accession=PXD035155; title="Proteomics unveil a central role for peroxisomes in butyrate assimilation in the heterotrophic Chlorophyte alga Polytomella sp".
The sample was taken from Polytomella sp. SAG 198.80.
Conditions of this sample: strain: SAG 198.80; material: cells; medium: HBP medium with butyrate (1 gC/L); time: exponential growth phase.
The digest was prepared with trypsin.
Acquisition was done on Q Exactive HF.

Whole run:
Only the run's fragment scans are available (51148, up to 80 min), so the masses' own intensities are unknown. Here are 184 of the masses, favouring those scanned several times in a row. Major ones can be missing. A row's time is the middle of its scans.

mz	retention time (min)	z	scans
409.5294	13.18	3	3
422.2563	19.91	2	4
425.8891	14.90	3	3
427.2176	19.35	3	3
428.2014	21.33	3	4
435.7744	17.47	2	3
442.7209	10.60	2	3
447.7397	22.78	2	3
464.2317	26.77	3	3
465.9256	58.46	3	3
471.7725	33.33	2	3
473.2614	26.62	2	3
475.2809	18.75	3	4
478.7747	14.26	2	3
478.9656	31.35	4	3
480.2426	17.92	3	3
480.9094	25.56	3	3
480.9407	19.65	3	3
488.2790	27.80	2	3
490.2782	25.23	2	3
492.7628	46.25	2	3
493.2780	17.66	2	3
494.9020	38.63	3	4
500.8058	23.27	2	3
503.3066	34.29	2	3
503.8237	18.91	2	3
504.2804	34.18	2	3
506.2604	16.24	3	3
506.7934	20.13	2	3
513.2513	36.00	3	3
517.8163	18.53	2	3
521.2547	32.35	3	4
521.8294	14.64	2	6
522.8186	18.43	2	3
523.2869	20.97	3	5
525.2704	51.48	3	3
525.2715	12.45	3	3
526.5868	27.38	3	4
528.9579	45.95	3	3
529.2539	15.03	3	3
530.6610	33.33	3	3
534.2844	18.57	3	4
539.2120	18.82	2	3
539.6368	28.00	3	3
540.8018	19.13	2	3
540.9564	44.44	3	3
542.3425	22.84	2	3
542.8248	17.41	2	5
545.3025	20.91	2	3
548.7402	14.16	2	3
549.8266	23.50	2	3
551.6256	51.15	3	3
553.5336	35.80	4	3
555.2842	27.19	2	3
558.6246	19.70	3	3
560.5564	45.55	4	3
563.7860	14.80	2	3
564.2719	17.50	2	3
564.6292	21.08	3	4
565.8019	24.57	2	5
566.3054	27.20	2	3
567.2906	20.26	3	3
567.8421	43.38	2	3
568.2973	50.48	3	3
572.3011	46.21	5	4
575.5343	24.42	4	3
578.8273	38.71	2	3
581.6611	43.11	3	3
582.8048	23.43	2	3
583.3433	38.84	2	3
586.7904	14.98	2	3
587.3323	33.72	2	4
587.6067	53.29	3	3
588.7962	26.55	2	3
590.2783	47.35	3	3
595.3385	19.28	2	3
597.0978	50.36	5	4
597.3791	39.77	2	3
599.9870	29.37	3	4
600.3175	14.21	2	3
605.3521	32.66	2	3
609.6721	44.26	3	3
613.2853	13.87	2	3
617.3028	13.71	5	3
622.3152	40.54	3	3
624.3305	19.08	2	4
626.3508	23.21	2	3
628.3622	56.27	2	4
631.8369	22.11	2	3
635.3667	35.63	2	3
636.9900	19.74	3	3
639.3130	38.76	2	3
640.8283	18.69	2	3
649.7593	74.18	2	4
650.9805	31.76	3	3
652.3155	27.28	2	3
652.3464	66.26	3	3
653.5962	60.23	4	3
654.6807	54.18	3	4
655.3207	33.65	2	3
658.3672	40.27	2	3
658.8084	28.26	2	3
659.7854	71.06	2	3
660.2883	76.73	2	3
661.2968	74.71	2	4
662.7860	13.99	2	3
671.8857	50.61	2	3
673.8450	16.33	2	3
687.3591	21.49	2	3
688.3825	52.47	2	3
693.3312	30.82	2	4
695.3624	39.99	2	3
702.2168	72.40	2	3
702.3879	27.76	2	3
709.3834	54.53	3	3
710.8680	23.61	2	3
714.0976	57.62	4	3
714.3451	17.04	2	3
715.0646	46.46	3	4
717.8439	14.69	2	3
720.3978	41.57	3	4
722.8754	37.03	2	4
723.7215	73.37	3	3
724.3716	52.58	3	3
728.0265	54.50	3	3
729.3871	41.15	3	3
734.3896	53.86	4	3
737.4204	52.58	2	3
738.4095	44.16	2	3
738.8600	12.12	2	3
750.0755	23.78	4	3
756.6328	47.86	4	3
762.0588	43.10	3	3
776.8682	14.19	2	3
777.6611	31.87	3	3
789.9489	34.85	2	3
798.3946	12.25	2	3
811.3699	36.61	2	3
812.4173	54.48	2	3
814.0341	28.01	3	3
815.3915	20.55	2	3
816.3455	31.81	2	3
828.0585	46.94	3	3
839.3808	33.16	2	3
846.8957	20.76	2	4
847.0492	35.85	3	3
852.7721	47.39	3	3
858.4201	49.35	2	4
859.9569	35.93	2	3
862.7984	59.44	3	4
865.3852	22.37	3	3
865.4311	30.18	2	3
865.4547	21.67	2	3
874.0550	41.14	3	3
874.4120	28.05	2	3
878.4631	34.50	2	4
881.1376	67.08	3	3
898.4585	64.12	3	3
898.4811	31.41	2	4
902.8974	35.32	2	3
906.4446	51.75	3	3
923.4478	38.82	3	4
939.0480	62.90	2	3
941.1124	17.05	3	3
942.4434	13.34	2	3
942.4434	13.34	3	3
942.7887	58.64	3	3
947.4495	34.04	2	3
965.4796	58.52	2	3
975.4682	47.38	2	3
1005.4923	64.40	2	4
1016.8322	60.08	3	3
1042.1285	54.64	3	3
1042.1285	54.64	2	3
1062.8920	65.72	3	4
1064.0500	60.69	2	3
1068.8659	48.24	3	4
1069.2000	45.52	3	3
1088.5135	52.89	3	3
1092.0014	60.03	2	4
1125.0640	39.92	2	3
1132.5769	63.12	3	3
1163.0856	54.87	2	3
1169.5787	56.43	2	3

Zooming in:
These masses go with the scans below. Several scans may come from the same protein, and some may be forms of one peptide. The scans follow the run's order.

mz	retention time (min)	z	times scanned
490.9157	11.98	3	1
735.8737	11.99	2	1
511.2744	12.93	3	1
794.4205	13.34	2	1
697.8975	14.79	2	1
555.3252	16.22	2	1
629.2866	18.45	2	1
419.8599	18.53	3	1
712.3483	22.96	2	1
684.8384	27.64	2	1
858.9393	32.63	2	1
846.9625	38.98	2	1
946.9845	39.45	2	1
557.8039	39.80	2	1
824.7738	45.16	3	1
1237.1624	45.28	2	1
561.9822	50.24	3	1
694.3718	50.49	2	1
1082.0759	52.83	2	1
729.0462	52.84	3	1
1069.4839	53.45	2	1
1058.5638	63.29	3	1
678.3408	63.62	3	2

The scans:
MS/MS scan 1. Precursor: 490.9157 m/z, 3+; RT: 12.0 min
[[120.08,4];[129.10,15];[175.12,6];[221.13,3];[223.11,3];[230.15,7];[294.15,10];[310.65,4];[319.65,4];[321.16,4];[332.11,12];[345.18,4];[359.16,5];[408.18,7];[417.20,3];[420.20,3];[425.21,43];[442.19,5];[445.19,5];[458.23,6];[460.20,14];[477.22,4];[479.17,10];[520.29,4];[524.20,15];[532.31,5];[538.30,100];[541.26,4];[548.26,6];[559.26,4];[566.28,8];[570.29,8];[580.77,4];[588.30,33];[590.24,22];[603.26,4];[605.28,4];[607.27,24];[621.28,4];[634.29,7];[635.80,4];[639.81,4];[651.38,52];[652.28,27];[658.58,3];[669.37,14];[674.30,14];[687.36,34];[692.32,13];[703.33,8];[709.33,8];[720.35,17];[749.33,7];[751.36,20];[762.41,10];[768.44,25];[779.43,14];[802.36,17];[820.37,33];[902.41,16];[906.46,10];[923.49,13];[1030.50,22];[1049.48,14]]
Peak annotations:
175.12,y1
425.21,y3
538.30,y4
651.38,y5
779.43,y6
923.49,y8
420.20,b4
548.26,b5
605.28,b6
820.37,b8
321.16,y2-NH3
408.18,y3-NH3
520.29,y4-H2O
762.41,y6-NH3
906.46,y8-NH3
674.30,b7-H2O
802.36,b8-H2O
458.23,b9-H2O²⁺
639.81,b12-H2O²⁺
477.22,internal PNHQ
621.28,internal PNHQGS
Shortlist:
#1 APNHQGSQIISYR, 0.90
Protein: Clathrin heavy chain (PPAR00522_LOCUS12783, A0A7S0V4E8, Polytomella parva)

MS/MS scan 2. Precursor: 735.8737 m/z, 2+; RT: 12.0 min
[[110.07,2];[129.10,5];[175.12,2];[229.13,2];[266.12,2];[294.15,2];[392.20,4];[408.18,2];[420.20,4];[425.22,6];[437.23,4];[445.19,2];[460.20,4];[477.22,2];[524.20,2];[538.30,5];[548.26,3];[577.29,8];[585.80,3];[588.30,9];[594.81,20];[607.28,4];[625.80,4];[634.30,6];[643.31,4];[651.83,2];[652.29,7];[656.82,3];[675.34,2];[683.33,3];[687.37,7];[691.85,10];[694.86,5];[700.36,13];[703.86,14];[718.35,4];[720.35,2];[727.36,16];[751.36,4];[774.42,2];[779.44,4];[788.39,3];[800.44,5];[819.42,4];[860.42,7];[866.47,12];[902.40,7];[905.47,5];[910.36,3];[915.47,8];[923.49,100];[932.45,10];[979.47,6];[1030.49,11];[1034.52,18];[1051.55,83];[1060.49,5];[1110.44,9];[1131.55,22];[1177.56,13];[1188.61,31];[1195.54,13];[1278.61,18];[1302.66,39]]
The same neutral mass as scan 1, in a different charge state and at about the same time. Recurring here: scan 1's b4, b5, y1, y3, y4, y6 and y8.
Peak annotations:
175.12,y1
425.22,y3
538.30,y4
779.44,y6
866.47,y7
923.49,y8
1051.55,y9
1188.61,y10
594.81,y10²⁺
1302.66,y11
651.83,y11²⁺
700.36,y12²⁺
420.20,b4
548.26,b5
1034.52,y9-NH3
585.80,y10-H2O²⁺
643.31,y11-NH3²⁺
691.85,y12-NH3²⁺
392.20,a4
727.36,precursor-NH3²⁺
266.12,internal HQ
477.22,internal PNHQ
110.07,immonium H
Shortlist:
#1 APNHQGSQIISYR, 0.99
Protein: Clathrin heavy chain (PPAR00522_LOCUS12783, A0A7S0V4E8, Polytomella parva)

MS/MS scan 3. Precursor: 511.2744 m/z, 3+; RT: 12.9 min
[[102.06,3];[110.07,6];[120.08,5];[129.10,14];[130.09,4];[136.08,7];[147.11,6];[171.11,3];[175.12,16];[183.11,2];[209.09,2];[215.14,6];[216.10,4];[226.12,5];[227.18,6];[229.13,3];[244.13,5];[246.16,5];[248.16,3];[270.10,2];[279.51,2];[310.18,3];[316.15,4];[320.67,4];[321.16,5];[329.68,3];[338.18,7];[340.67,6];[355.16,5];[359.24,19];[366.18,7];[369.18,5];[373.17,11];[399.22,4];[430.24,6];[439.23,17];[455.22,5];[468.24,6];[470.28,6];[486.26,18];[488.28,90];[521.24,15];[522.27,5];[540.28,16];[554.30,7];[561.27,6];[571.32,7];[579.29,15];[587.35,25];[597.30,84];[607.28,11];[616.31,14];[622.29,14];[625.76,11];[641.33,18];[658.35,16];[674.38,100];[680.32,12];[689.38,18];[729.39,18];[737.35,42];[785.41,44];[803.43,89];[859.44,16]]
Peak annotations:
175.12,y1
246.16,y2
359.24,y3
488.28,y4
587.35,y5
674.38,y6
803.43,y7
571.32,b5
658.35,b6
329.68,b6²⁺
729.39,b7
229.13,y2-NH3
470.28,y4-H2O
785.41,y7-H2O
554.30,b5-NH3
641.33,b6-NH3
320.67,b6-H2O²⁺
321.16,b6-NH3²⁺
216.10,internal SQ
316.15,internal ESV
102.06,immonium E
Shortlist:
#1 KSQLNSAESVELAR, 0.99
Protein: Clathrin heavy chain (PPAR00522_LOCUS12783, A0A7S0V4E8, Polytomella parva)

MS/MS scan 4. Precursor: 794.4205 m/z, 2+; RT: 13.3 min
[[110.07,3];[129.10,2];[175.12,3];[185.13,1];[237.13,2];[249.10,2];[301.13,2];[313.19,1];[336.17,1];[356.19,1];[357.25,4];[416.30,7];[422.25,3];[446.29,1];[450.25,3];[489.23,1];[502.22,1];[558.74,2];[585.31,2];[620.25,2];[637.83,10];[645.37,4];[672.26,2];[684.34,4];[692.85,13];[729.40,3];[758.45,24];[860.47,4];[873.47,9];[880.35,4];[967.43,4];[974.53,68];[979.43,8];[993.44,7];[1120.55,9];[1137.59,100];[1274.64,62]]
Peak annotations:
175.12,y1
416.30,y3
645.37,y5
758.45,y6
873.47,y7
974.53,y8
1137.59,y9
1274.64,y10
637.83,y10²⁺
185.13,b2
313.19,b3
450.25,b4
1120.55,y9-NH3
692.85,y11-H2O²⁺
422.25,a4
301.13,internal HY
110.07,immonium H
Shortlist:
#1 ALQHYTDLNDIKR at M+1, 0.99
Protein: Clathrin heavy chain (PPAR00522_LOCUS12783, A0A7S0V4E8, Polytomella parva)

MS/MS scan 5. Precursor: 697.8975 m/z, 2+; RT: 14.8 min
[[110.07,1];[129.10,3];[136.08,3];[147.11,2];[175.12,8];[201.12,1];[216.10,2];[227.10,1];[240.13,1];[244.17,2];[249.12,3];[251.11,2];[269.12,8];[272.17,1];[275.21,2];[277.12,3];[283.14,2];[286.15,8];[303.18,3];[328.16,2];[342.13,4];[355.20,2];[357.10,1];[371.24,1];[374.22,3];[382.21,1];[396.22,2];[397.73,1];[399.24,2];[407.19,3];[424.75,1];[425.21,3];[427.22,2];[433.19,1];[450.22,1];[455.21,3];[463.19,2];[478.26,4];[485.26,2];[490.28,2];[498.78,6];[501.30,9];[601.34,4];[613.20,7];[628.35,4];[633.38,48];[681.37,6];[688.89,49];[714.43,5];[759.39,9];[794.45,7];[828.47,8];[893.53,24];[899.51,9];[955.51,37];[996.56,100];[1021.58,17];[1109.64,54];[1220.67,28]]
Peak annotations:
175.12,y1
303.18,y2
374.22,y3
601.34,y5
714.43,y6
828.47,y7
899.51,y8
996.56,y9
498.78,y9²⁺
1109.64,y10
633.38,y11²⁺
286.15,b2
399.24,b3
681.37,b6
794.45,b7
397.73,b7²⁺
893.53,b8
1021.58,b9
1220.67,b11
490.28,y9-NH3²⁺
269.12,b2-NH3
382.21,b3-NH3
371.24,a3
688.89,precursor-H2O²⁺
283.14,internal PAN
328.16,internal QAQ
396.22,internal LPAN
Shortlist:
#1 ERLPANLVQAQR, 0.99
Protein: phosphogluconate dehydrogenase (NADP(+)-dependent, decarboxylating) (PPAR00522_LOCUS3815, A0A6U0UI60, Polytomella parva)

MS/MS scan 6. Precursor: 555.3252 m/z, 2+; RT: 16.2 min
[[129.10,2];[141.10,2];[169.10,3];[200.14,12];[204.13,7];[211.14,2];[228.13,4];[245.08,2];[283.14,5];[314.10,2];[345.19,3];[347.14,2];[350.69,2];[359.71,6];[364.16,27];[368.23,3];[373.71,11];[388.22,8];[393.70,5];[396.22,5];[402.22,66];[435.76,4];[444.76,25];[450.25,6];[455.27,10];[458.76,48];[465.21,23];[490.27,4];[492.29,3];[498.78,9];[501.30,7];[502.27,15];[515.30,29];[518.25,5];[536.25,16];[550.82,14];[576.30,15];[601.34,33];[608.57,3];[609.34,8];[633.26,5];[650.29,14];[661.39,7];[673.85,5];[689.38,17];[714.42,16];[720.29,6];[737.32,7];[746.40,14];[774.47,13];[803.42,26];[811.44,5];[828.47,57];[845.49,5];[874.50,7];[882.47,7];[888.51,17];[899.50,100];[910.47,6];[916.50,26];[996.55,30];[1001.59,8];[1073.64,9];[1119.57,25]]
Compared with scan 5, the neutral mass is about 285.14 Da lighter. Recurring here: scan 5's y5, y6, y7, y8, y9 and y9²⁺. Moved by the same mass: that scan's b6 to 396.22 (b4 here).
Peak annotations:
502.27,y4
601.34,y5
714.42,y6
828.47,y7
899.50,y8
450.25,y8²⁺
996.55,y9
498.78,y9²⁺
211.14,b2
396.22,b4
811.44,y7-NH3
882.47,y8-NH3
490.27,y9-NH3²⁺
492.29,b5-NH3
368.23,a4
283.14,internal PAN
Shortlist:
#1 LPANLVQAQR, 0.99
Protein: phosphogluconate dehydrogenase (NADP(+)-dependent, decarboxylating) (PPAR00522_LOCUS3815, A0A6U0UI60, Polytomella parva)

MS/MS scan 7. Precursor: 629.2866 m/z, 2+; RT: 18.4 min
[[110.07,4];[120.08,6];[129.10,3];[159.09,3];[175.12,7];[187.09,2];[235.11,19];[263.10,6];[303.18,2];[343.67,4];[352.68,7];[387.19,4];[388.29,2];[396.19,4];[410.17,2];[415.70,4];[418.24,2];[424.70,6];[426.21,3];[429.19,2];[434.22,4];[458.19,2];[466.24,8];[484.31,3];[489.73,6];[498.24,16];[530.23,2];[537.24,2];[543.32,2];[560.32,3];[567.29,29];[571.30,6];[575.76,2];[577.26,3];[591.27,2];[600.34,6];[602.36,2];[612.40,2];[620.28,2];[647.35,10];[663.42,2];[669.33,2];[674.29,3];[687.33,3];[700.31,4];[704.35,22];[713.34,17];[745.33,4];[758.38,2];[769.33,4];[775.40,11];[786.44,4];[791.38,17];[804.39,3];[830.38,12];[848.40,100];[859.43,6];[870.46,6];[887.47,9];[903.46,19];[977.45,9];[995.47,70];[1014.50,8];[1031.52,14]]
Peak annotations:
175.12,y1
303.18,y2
466.24,y3
567.29,y4
704.35,y5
352.68,y5²⁺
791.38,y6
396.19,y6²⁺
848.40,y7
424.70,y7²⁺
995.47,y8
498.24,y8²⁺
263.10,b2
410.17,b3
343.67,y5-H2O²⁺
387.19,y6-H2O²⁺
415.70,y7-H2O²⁺
235.11,a2
620.28,precursor-H2O²⁺
110.07,immonium H
120.08,immonium F
Shortlist:
#1 DFFGSHTYQR, 0.99
Protein: phosphogluconate dehydrogenase (NADP(+)-dependent, decarboxylating) (PPAR00522_LOCUS3815, A0A6U0UI60, Polytomella parva)
Further peaks fit a co-eluting peptide: MIGWLNHQQQSAATAAR, 3+, precursor 628.31. Ions: y4 418.24, y6 560.32, y7 647.35, y8 775.40, y9 903.46, y10 1031.52

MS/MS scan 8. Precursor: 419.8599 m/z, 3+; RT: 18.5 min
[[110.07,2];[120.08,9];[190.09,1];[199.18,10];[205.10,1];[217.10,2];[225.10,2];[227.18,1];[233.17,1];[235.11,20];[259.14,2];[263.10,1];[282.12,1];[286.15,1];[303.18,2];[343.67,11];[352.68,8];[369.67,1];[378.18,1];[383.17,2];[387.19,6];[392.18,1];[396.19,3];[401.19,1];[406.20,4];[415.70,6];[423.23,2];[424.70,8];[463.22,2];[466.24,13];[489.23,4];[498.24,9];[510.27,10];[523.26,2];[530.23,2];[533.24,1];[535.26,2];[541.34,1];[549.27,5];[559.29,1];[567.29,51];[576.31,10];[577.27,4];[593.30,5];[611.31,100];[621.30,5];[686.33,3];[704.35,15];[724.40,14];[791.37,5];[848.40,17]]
Same neutral mass as scan 7, at another charge and at about the same time. Shared peaks include scan 7's y4, y5, y5²⁺, y6, y6²⁺, y7, y7²⁺ and y8²⁺.
Peak annotations:
303.18,y2
466.24,y3
567.29,y4
704.35,y5
352.68,y5²⁺
791.37,y6
396.19,y6²⁺
848.40,y7
424.70,y7²⁺
498.24,y8²⁺
263.10,b2
286.15,y2-NH3
549.27,y4-H2O
686.33,y5-H2O
343.67,y5-H2O²⁺
387.19,y6-H2O²⁺
415.70,y7-H2O²⁺
489.23,y8-H2O²⁺
235.11,a2
205.10,internal FG
225.10,internal SH
282.12,internal GSH
530.23,internal HTYQ
110.07,immonium H
120.08,immonium F
Shortlist:
#1 DFFGSHTYQR, 0.99
Protein: phosphogluconate dehydrogenase (NADP(+)-dependent, decarboxylating) (PPAR00522_LOCUS3815, A0A6U0UI60, Polytomella parva)
Further peaks fit a co-eluting peptide: LITSFTR, 2+, precursor 419.25. Ions: b2 227.18, y3 423.23, y4 510.27, y5 611.31, y6 724.40

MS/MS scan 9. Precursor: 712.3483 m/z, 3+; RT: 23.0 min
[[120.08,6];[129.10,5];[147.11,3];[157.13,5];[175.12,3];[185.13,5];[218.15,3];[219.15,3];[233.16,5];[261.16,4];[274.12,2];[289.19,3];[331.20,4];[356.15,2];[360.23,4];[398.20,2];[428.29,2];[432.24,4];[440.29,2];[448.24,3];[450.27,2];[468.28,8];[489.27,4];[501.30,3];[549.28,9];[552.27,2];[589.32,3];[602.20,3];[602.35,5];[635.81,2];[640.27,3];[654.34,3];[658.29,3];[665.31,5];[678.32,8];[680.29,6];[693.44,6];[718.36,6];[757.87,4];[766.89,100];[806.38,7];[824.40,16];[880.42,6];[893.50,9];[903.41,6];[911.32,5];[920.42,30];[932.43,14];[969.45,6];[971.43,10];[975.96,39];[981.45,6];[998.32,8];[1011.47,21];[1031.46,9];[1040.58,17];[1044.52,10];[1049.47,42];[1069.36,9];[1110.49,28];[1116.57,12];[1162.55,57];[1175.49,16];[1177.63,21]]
Peak annotations:
147.11,y1
218.15,y2
289.19,y3
360.23,y4
489.27,y5
602.35,y6
893.50,y8
1040.58,y9
1177.63,y10
589.32,y10²⁺
718.36,y12²⁺
766.89,y13²⁺
824.40,y14²⁺
932.43,y16²⁺
975.96,y17²⁺
1011.47,y18²⁺
185.13,b2
129.10,y1-H2O
757.87,y13-H2O²⁺
880.42,y15-NH3²⁺
157.13,a2
356.15,internal PEE
640.27,internal PEEHF
120.08,immonium F
Shortlist:
#1 IASSEDPEEHFKYIEAAAK, 0.99
Protein: Clathrin heavy chain (PPAR00522_LOCUS12783, A0A7S0V4E8, Polytomella parva)
Further peaks fit a co-eluting peptide: FIIENQETIC(+57.02)R, 2+, precursor 711.86. Ions: y1 175.12, b2 261.16, y4 549.28, y5 678.32, y6 806.38, y7 920.42, y8 1049.47, y9 1162.55

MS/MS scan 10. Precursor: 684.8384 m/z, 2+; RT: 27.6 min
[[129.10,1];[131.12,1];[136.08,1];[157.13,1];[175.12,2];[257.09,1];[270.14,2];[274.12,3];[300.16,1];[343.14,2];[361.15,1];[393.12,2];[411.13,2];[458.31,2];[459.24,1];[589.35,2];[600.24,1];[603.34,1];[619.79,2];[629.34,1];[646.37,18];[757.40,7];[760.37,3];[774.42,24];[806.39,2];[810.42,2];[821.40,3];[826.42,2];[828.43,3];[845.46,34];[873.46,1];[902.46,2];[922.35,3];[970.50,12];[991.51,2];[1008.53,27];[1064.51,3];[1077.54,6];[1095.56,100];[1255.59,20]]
Peak annotations:
175.12,y1
458.31,y4
589.35,y5
646.37,y6
774.42,y7
845.46,y8
1008.53,y9
1095.56,y10
1255.59,y11
274.12,b2
361.15,b3
629.34,y6-NH3
757.40,y7-NH3
991.51,y9-NH3
619.79,y11-NH3²⁺
343.14,b3-H2O
393.12,internal C(+57.02)SY-H2O
411.13,internal C(+57.02)SY
136.08,immonium Y
Shortlist:
#1 IC(+57.02)SYAQGMGIIR, 0.99
Protein: phosphogluconate dehydrogenase (NADP(+)-dependent, decarboxylating) (PPAR00522_LOCUS3815, A0A6U0UI60, Polytomella parva)

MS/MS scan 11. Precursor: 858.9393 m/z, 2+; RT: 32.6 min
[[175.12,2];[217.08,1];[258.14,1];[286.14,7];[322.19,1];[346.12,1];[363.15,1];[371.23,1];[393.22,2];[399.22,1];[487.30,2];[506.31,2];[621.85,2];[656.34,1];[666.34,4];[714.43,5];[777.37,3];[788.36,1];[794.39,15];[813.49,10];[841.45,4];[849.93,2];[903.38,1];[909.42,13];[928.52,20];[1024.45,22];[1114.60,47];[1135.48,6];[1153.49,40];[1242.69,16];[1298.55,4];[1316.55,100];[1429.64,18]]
Peak annotations:
175.12,y1
487.30,y5
714.43,y7
813.49,y8
928.52,y9
1114.60,y10
1242.69,y11
621.85,y11²⁺
217.08,b2
346.12,b3
788.36,b6
903.38,b7
849.93,precursor-NH3²⁺
Shortlist:
#1 SEEQKWDVNLGALAR at M+1, 0.99
Protein: phosphogluconate dehydrogenase (NADP(+)-dependent, decarboxylating) (PPAR00522_LOCUS3815, A0A6U0UI60, Polytomella parva)

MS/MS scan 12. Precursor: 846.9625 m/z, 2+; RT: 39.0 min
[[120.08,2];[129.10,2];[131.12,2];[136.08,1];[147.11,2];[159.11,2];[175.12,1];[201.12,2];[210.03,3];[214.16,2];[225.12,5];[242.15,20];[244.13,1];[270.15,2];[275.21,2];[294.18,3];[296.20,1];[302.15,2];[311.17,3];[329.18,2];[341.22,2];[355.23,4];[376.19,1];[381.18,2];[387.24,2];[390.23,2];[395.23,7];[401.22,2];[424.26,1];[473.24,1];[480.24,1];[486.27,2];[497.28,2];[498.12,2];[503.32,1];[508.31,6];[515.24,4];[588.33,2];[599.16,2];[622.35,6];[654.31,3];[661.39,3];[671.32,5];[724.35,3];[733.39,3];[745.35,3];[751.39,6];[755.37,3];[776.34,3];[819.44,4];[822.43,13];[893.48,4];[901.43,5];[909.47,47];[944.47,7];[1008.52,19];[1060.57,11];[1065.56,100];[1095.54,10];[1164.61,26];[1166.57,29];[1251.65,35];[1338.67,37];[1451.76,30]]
Peak annotations:
147.11,y1
294.18,y2
395.23,y3
508.31,y4
622.35,y5
751.39,y6
822.43,y7
909.47,y8
1008.52,y9
1065.56,y10
1164.61,y11
1251.65,y12
1338.67,y13
1451.76,y14
242.15,b2
355.23,b3
129.10,y1-H2O
733.39,y6-H2O
225.12,b2-NH3
424.26,b4-H2O
214.16,a2
201.12,internal LS
244.13,internal SVG
311.17,internal QLS-H2O
329.18,internal QLS
120.08,immonium F
Shortlist:
#1 LQLSSVGVSAENITFK, 0.99
Protein: Clathrin heavy chain (PPAR00522_LOCUS12783, A0A7S0V4E8, Polytomella parva)

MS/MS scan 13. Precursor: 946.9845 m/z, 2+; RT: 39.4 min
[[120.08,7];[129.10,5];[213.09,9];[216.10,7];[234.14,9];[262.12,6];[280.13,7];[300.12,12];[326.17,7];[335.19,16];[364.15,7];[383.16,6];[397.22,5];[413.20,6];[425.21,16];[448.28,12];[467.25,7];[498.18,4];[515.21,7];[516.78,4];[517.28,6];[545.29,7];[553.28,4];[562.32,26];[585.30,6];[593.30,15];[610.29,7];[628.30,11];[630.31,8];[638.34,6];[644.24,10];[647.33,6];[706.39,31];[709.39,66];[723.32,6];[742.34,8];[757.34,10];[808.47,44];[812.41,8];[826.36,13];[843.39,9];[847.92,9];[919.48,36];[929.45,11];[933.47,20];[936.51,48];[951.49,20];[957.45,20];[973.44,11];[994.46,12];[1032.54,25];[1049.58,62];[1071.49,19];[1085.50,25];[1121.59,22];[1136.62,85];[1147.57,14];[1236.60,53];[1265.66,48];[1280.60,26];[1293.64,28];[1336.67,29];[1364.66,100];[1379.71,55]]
Peak annotations:
234.14,y2
335.19,y3
448.28,y4
562.32,y5
709.39,y6
808.47,y7
936.51,y8
1049.58,y9
1136.62,y10
1265.66,y11
1379.71,y12
326.17,b3
413.20,b4
628.30,b6
757.34,b7
957.45,b9
1085.50,b10
129.10,y1-H2O
545.29,y5-NH3
919.48,y8-NH3
610.29,b6-H2O
826.36,b8-H2O
929.45,a9
213.09,internal PD
216.10,internal TN
262.12,internal FN
300.12,internal PDS
515.21,internal PDSTN
120.08,immonium F
Shortlist:
#1 LPDSTNESLQVFNLTSK, 0.99
Protein: Clathrin heavy chain (PPAR00522_LOCUS12783, A0A7S0V4E8, Polytomella parva)

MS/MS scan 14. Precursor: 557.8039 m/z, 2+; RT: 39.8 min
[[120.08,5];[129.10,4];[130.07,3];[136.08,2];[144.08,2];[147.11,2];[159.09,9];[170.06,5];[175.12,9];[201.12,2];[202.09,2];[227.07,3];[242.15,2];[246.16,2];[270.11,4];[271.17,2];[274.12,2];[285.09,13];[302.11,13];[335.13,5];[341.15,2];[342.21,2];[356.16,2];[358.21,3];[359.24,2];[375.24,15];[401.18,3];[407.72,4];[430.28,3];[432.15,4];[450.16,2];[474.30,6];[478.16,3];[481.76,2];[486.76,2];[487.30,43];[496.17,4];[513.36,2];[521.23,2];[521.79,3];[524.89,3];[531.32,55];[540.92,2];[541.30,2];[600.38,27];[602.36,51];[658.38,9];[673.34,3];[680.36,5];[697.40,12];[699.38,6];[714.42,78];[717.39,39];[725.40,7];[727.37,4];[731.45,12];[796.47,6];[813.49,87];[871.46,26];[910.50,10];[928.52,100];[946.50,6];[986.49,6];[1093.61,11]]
Peak annotations:
175.12,y1
246.16,y2
359.24,y3
430.28,y4
487.30,y5
600.38,y6
714.42,y7
813.49,y8
928.52,y9
302.11,b2
401.18,b3
342.21,y3-NH3
697.40,y7-NH3
796.47,y8-NH3
274.12,a2
242.15,internal LGA
159.09,immonium W
Shortlist:
#1 WDVNLGALAR, 0.99
Protein: phosphogluconate dehydrogenase (NADP(+)-dependent, decarboxylating) (PPAR00522_LOCUS3815, A0A6U0UI60, Polytomella parva)

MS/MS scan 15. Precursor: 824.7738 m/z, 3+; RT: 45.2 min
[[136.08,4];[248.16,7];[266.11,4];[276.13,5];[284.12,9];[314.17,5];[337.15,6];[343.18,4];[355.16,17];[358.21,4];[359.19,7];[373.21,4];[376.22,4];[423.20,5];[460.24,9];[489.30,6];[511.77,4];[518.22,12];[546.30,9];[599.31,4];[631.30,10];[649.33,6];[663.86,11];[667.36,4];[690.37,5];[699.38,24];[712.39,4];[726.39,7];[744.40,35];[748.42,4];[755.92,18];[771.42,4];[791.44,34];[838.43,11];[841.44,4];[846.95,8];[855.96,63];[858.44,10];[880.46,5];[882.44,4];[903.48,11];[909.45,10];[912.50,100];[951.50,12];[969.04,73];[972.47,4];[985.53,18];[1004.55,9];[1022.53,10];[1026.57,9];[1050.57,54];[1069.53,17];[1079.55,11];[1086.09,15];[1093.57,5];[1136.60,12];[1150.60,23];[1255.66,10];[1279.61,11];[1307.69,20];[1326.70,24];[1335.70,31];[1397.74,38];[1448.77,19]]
Peak annotations:
248.16,y2
376.22,y3
489.30,y4
985.53,y9
1255.66,y11
1326.70,y12
663.86,y12²⁺
1397.74,y13
699.38,y13²⁺
755.92,y14²⁺
791.44,y15²⁺
855.96,y16²⁺
912.50,y17²⁺
969.04,y18²⁺
1050.57,y19²⁺
1086.09,y20²⁺
1136.60,y21²⁺
649.33,b6
744.40,b14²⁺
358.21,y3-H2O
359.19,y3-NH3
690.37,y13-H2O²⁺
846.95,y16-H2O²⁺
903.48,y17-H2O²⁺
284.12,b3-H2O
355.16,b4-H2O
518.22,b5-H2O
631.30,b6-H2O
314.17,internal LEA
136.08,immonium Y
Shortlist:
#1 EATAYLLEALAANRPEQAALQTK, 0.99
Protein: Clathrin heavy chain (PPAR00522_LOCUS12783, A0A7S0V4E8, Polytomella parva)

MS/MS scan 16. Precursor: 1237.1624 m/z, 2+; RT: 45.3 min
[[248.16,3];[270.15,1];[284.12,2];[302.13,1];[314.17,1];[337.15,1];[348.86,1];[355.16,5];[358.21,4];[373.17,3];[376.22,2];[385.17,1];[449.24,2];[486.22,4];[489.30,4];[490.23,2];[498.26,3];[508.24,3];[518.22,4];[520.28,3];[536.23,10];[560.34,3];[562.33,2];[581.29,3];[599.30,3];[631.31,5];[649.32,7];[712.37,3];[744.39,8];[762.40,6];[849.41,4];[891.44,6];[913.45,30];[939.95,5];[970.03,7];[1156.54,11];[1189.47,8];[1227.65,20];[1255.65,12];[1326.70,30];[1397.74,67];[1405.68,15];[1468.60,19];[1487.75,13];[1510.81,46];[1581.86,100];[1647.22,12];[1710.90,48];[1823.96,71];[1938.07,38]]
Peak annotations:
248.16,y2
376.22,y3
489.30,y4
560.34,y5
1255.65,y11
1326.70,y12
1397.74,y13
1510.81,y14
1581.86,y15
1710.90,y16
1823.96,y17
302.13,b3
373.17,b4
536.23,b5
649.32,b6
762.40,b7
891.44,b8
744.39,b14²⁺
358.21,y3-H2O
284.12,b3-H2O
355.16,b4-H2O
518.22,b5-H2O
631.31,b6-H2O
508.24,a5
1227.65,precursor-H2O²⁺
314.17,internal LEA
449.24,internal TAYL
Shortlist:
#1 EATAYLLEALAANRPEQAALQTK at M+1, 0.99
Protein: Clathrin heavy chain (PPAR00522_LOCUS12783, A0A7S0V4E8, Polytomella parva)

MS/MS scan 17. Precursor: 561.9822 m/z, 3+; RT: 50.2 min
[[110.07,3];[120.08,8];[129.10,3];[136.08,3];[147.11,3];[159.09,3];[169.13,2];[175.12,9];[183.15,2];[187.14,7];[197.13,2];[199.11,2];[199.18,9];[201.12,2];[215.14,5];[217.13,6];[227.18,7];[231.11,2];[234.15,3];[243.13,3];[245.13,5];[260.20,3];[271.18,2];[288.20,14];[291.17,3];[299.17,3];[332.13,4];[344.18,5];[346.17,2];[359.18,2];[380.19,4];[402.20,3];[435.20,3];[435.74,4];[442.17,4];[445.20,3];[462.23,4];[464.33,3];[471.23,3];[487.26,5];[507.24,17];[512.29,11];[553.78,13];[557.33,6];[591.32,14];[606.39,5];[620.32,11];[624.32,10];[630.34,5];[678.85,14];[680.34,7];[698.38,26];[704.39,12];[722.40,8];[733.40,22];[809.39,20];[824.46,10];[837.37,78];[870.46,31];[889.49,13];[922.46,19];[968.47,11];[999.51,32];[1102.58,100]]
Peak annotations:
147.11,y1
234.15,y2
291.17,y3
507.24,y5
620.32,y6
733.40,y7
870.46,y8
435.74,y8²⁺
999.51,y9
630.34,y11²⁺
678.85,y12²⁺
227.18,b2
129.10,y1-H2O
402.20,y4-H2O
199.18,a2
346.17,internal TPF
380.19,internal LEH
487.26,internal PFLE
110.07,immonium H
120.08,immonium F
Shortlist:
#1 LLTPFLEHLISEGSK, 0.99
Protein: Clathrin heavy chain (PPAR00522_LOCUS12783, A0A7S0V4E8, Polytomella parva)

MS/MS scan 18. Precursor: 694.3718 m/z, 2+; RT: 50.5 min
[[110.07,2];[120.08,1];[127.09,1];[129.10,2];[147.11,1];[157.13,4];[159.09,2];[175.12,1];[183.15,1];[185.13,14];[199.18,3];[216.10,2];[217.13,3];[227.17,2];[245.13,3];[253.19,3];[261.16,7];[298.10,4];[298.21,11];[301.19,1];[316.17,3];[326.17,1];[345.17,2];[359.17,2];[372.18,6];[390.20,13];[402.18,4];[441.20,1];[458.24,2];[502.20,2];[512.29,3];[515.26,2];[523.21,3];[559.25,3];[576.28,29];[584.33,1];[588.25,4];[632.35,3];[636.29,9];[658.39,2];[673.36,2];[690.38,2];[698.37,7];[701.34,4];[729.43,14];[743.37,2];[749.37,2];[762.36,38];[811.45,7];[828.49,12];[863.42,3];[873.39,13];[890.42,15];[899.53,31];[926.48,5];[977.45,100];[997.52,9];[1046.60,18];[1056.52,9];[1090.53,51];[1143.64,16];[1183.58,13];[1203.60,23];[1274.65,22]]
Peak annotations:
147.11,y1
261.16,y3
390.20,y4
576.28,y5
762.36,y6
890.42,y7
977.45,y8
1090.53,y9
1274.65,y11
185.13,b2
298.21,b3
129.10,y1-H2O
372.18,y4-H2O
559.25,y5-NH3
873.39,y7-NH3
157.13,a2
199.18,internal LL-CO
216.10,internal SQ
227.17,internal LL
402.18,internal SQW
515.26,internal LSQW
588.25,internal SQWW
159.09,immonium W
Shortlist:
#1 IALLSQWWEGGK, 0.99
Protein: Clathrin heavy chain (PPAR00522_LOCUS12783, A0A7S0V4E8, Polytomella parva)
Further peaks fit a co-eluting peptide: LEPFAVAQEIIR, 2+, precursor 693.39. Ions: y1 175.12, y5 658.39, y6 729.43, y7 828.49, y8 899.53, y9 1046.60

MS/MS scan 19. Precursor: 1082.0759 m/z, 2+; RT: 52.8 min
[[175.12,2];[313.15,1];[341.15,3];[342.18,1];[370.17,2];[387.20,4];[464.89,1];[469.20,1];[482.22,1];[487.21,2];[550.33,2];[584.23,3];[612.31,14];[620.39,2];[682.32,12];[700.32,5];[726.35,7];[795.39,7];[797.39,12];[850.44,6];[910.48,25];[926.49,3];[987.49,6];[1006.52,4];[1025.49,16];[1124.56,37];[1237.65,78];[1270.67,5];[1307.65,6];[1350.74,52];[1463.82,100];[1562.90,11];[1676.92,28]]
Peak annotations:
175.12,y1
387.20,y3
612.31,y6
726.35,y7
797.39,y8
910.48,y9
1025.49,y10
1124.56,y11
1237.65,y12
1350.74,y13
1463.82,y14
1562.90,y15
1676.92,y16
487.21,b5
700.32,b7
926.49,b9
370.17,y3-NH3
341.15,b4-H2O
469.20,b5-H2O
584.23,b6-NH3
682.32,b7-H2O
795.39,b8-H2O
Shortlist:
#1 ETGAQNVLIIVDLANPGAPDR, 0.99
Protein: Clathrin heavy chain (PPAR00522_LOCUS12783, A0A7S0V4E8, Polytomella parva)

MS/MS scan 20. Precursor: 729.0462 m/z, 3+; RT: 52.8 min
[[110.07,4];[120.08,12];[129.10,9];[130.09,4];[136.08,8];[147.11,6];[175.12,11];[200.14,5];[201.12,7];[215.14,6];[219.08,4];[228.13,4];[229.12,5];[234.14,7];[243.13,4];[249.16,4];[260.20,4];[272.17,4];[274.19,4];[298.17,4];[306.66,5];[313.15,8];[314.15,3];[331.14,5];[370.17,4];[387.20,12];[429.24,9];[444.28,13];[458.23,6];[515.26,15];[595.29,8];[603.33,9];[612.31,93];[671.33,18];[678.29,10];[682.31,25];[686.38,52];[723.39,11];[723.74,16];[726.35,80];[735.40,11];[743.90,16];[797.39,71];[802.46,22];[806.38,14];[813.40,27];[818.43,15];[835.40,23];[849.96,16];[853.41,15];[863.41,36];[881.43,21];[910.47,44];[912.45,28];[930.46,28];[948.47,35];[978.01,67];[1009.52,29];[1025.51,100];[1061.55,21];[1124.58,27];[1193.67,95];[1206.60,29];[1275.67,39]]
Peak annotations: none made
Shortlist: no peptide assigned

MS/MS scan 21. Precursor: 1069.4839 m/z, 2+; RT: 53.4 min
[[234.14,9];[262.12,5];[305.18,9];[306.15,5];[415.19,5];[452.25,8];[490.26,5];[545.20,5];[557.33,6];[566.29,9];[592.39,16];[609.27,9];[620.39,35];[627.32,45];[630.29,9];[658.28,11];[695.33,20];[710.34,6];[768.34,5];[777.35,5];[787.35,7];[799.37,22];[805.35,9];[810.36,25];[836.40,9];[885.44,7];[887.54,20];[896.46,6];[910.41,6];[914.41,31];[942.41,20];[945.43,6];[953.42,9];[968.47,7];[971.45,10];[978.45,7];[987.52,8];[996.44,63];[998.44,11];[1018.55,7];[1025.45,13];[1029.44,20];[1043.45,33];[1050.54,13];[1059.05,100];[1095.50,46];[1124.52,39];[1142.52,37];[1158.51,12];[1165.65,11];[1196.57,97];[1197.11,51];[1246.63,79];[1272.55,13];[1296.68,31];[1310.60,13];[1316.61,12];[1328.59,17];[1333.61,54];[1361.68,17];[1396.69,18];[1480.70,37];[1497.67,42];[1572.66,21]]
Peak annotations:
234.14,y2
305.18,y3
452.25,y4
566.29,y5
695.33,y6
810.36,y7
996.44,y8
1095.50,y9
1196.57,y10
1333.61,y11
1480.70,y12
415.19,b4
658.28,b6
805.35,b7
942.41,b8
1043.45,b9
1142.52,b10
1328.59,b11
1572.66,b13
1316.61,y11-NH3
953.42,y16-H2O²⁺
787.35,b7-H2O
1025.45,b9-H2O
1124.52,b10-H2O
1310.60,b11-H2O
630.29,a6
777.35,a7
914.41,a8
306.15,internal FAS
545.20,internal WDEN
Shortlist:
#1 VDAEGWFHTVWDENFASK, 0.99
Protein: phosphogluconate dehydrogenase (NADP(+)-dependent, decarboxylating) (PPAR00522_LOCUS3815, A0A6U0UI60, Polytomella parva)

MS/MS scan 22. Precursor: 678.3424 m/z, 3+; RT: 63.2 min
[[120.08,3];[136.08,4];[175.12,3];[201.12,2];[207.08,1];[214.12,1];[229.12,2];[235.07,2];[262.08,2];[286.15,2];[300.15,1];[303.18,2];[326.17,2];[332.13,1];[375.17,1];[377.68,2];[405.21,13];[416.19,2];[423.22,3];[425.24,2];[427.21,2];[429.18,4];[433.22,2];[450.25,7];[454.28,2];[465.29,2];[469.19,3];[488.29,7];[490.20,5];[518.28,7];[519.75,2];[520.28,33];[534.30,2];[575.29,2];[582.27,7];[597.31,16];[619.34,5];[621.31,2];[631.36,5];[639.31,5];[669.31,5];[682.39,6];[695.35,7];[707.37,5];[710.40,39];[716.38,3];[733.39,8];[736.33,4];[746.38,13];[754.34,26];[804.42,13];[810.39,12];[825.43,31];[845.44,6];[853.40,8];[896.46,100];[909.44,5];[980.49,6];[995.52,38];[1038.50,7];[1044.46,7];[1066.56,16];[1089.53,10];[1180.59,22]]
Peak annotations:
175.12,y1
303.18,y2
450.25,y3
597.31,y4
710.40,y5
825.43,y6
896.46,y7
995.52,y8
1066.56,y9
235.07,b2
332.13,b3
429.18,b4
639.31,b6
754.34,b7
853.40,b8
1038.50,b10
286.15,y2-NH3
433.22,y3-NH3
621.31,b6-H2O
736.33,b7-H2O
207.08,a2
201.12,internal LD-CO
214.12,internal VN
229.12,internal LD
300.15,internal ADL
326.17,internal PLD
423.22,internal PPLD
520.28,internal PPPLD
619.34,internal PPPLDV
120.08,immonium F
Shortlist:
#1 M(+15.99)SPPPLDVNAVADLFFQR, 0.99
Protein: Clathrin heavy chain (PPAR00522_LOCUS12783, A0A7S0V4E8, Polytomella parva)

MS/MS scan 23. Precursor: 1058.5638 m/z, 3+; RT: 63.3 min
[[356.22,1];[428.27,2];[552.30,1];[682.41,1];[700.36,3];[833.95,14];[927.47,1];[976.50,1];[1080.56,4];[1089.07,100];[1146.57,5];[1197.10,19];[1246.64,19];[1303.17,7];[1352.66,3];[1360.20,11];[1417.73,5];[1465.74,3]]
Peak annotations:
428.27,y3
833.95,y15²⁺
976.50,y18²⁺
1089.07,y20²⁺
1146.57,y21²⁺
1197.10,y22²⁺
1246.64,y23²⁺
1303.17,y24²⁺
1360.20,y25²⁺
356.22,b3
682.41,b6
1352.66,y12-NH3
1465.74,y13-NH3
1080.56,y20-NH3²⁺
552.30,b5-NH3
Shortlist:
#1 LLEVNLVTDPQVADAILAAGSLTYYDRPR, 0.90
Protein: Clathrin heavy chain (PPAR00522_LOCUS12783, A0A7S0V4E8, Polytomella parva)

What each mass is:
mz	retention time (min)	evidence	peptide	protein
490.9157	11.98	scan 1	APNHQGSQIISYR	Clathrin heavy chain (A0A7S0V4E8)
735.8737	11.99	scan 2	APNHQGSQIISYR	Clathrin heavy chain (A0A7S0V4E8)
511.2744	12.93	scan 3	KSQLNSAESVELAR	Clathrin heavy chain (A0A7S0V4E8)
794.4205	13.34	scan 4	ALQHYTDLNDIKR at M+1	Clathrin heavy chain (A0A7S0V4E8)
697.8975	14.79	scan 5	ERLPANLVQAQR	phosphogluconate dehydrogenase (NADP(+)-dependent, decarboxylating) (A0A6U0UI60)
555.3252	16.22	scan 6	LPANLVQAQR	phosphogluconate dehydrogenase (NADP(+)-dependent, decarboxylating) (A0A6U0UI60)
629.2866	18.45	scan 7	DFFGSHTYQR	phosphogluconate dehydrogenase (NADP(+)-dependent, decarboxylating) (A0A6U0UI60)
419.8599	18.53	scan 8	DFFGSHTYQR	phosphogluconate dehydrogenase (NADP(+)-dependent, decarboxylating) (A0A6U0UI60)
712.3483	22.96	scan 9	IASSEDPEEHFKYIEAAAK	Clathrin heavy chain (A0A7S0V4E8)
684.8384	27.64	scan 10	IC(+57.02)SYAQGMGIIR	phosphogluconate dehydrogenase (NADP(+)-dependent, decarboxylating) (A0A6U0UI60)
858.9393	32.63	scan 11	SEEQKWDVNLGALAR at M+1	phosphogluconate dehydrogenase (NADP(+)-dependent, decarboxylating) (A0A6U0UI60)
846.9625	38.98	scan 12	LQLSSVGVSAENITFK	Clathrin heavy chain (A0A7S0V4E8)
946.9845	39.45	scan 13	LPDSTNESLQVFNLTSK	Clathrin heavy chain (A0A7S0V4E8)
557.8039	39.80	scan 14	WDVNLGALAR	phosphogluconate dehydrogenase (NADP(+)-dependent, decarboxylating) (A0A6U0UI60)
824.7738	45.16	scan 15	EATAYLLEALAANRPEQAALQTK	Clathrin heavy chain (A0A7S0V4E8)
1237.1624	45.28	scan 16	EATAYLLEALAANRPEQAALQTK at M+1	Clathrin heavy chain (A0A7S0V4E8)
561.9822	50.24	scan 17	LLTPFLEHLISEGSK	Clathrin heavy chain (A0A7S0V4E8)
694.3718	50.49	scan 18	IALLSQWWEGGK	Clathrin heavy chain (A0A7S0V4E8)
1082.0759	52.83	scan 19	ETGAQNVLIIVDLANPGAPDR	Clathrin heavy chain (A0A7S0V4E8)
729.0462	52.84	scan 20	no label	-
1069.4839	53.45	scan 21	VDAEGWFHTVWDENFASK	phosphogluconate dehydrogenase (NADP(+)-dependent, decarboxylating) (A0A6U0UI60)
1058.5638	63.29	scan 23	LLEVNLVTDPQVADAILAAGSLTYYDRPR	Clathrin heavy chain (A0A7S0V4E8)
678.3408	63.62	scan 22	M(+15.99)SPPPLDVNAVADLFFQR	Clathrin heavy chain (A0A7S0V4E8)

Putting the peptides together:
- Scans 1, 2, 3, 4, 9, 12, 13, 15, 16, 17, 18, 19, 22 and 23: 12 peptides of Clathrin heavy chain (PPAR00522_LOCUS12783, A0A7S0V4E8, Polytomella parva). These scans cover residues 12-27, 41-61, 84-100, 149-161, 429-442, 450-461, 545-562, 567-618, 632-644, 725-743 and 863-877 of its 1679 residues.
- Scans 5, 6, 7, 8, 10, 11, 14 and 21: 7 peptides of phosphogluconate dehydrogenase (NADP(+)-dependent, decarboxylating) (PPAR00522_LOCUS3815, A0A6U0UI60, Polytomella parva). These scans cover residues 36-47, 50-64 and 140-179 of its 189 residues.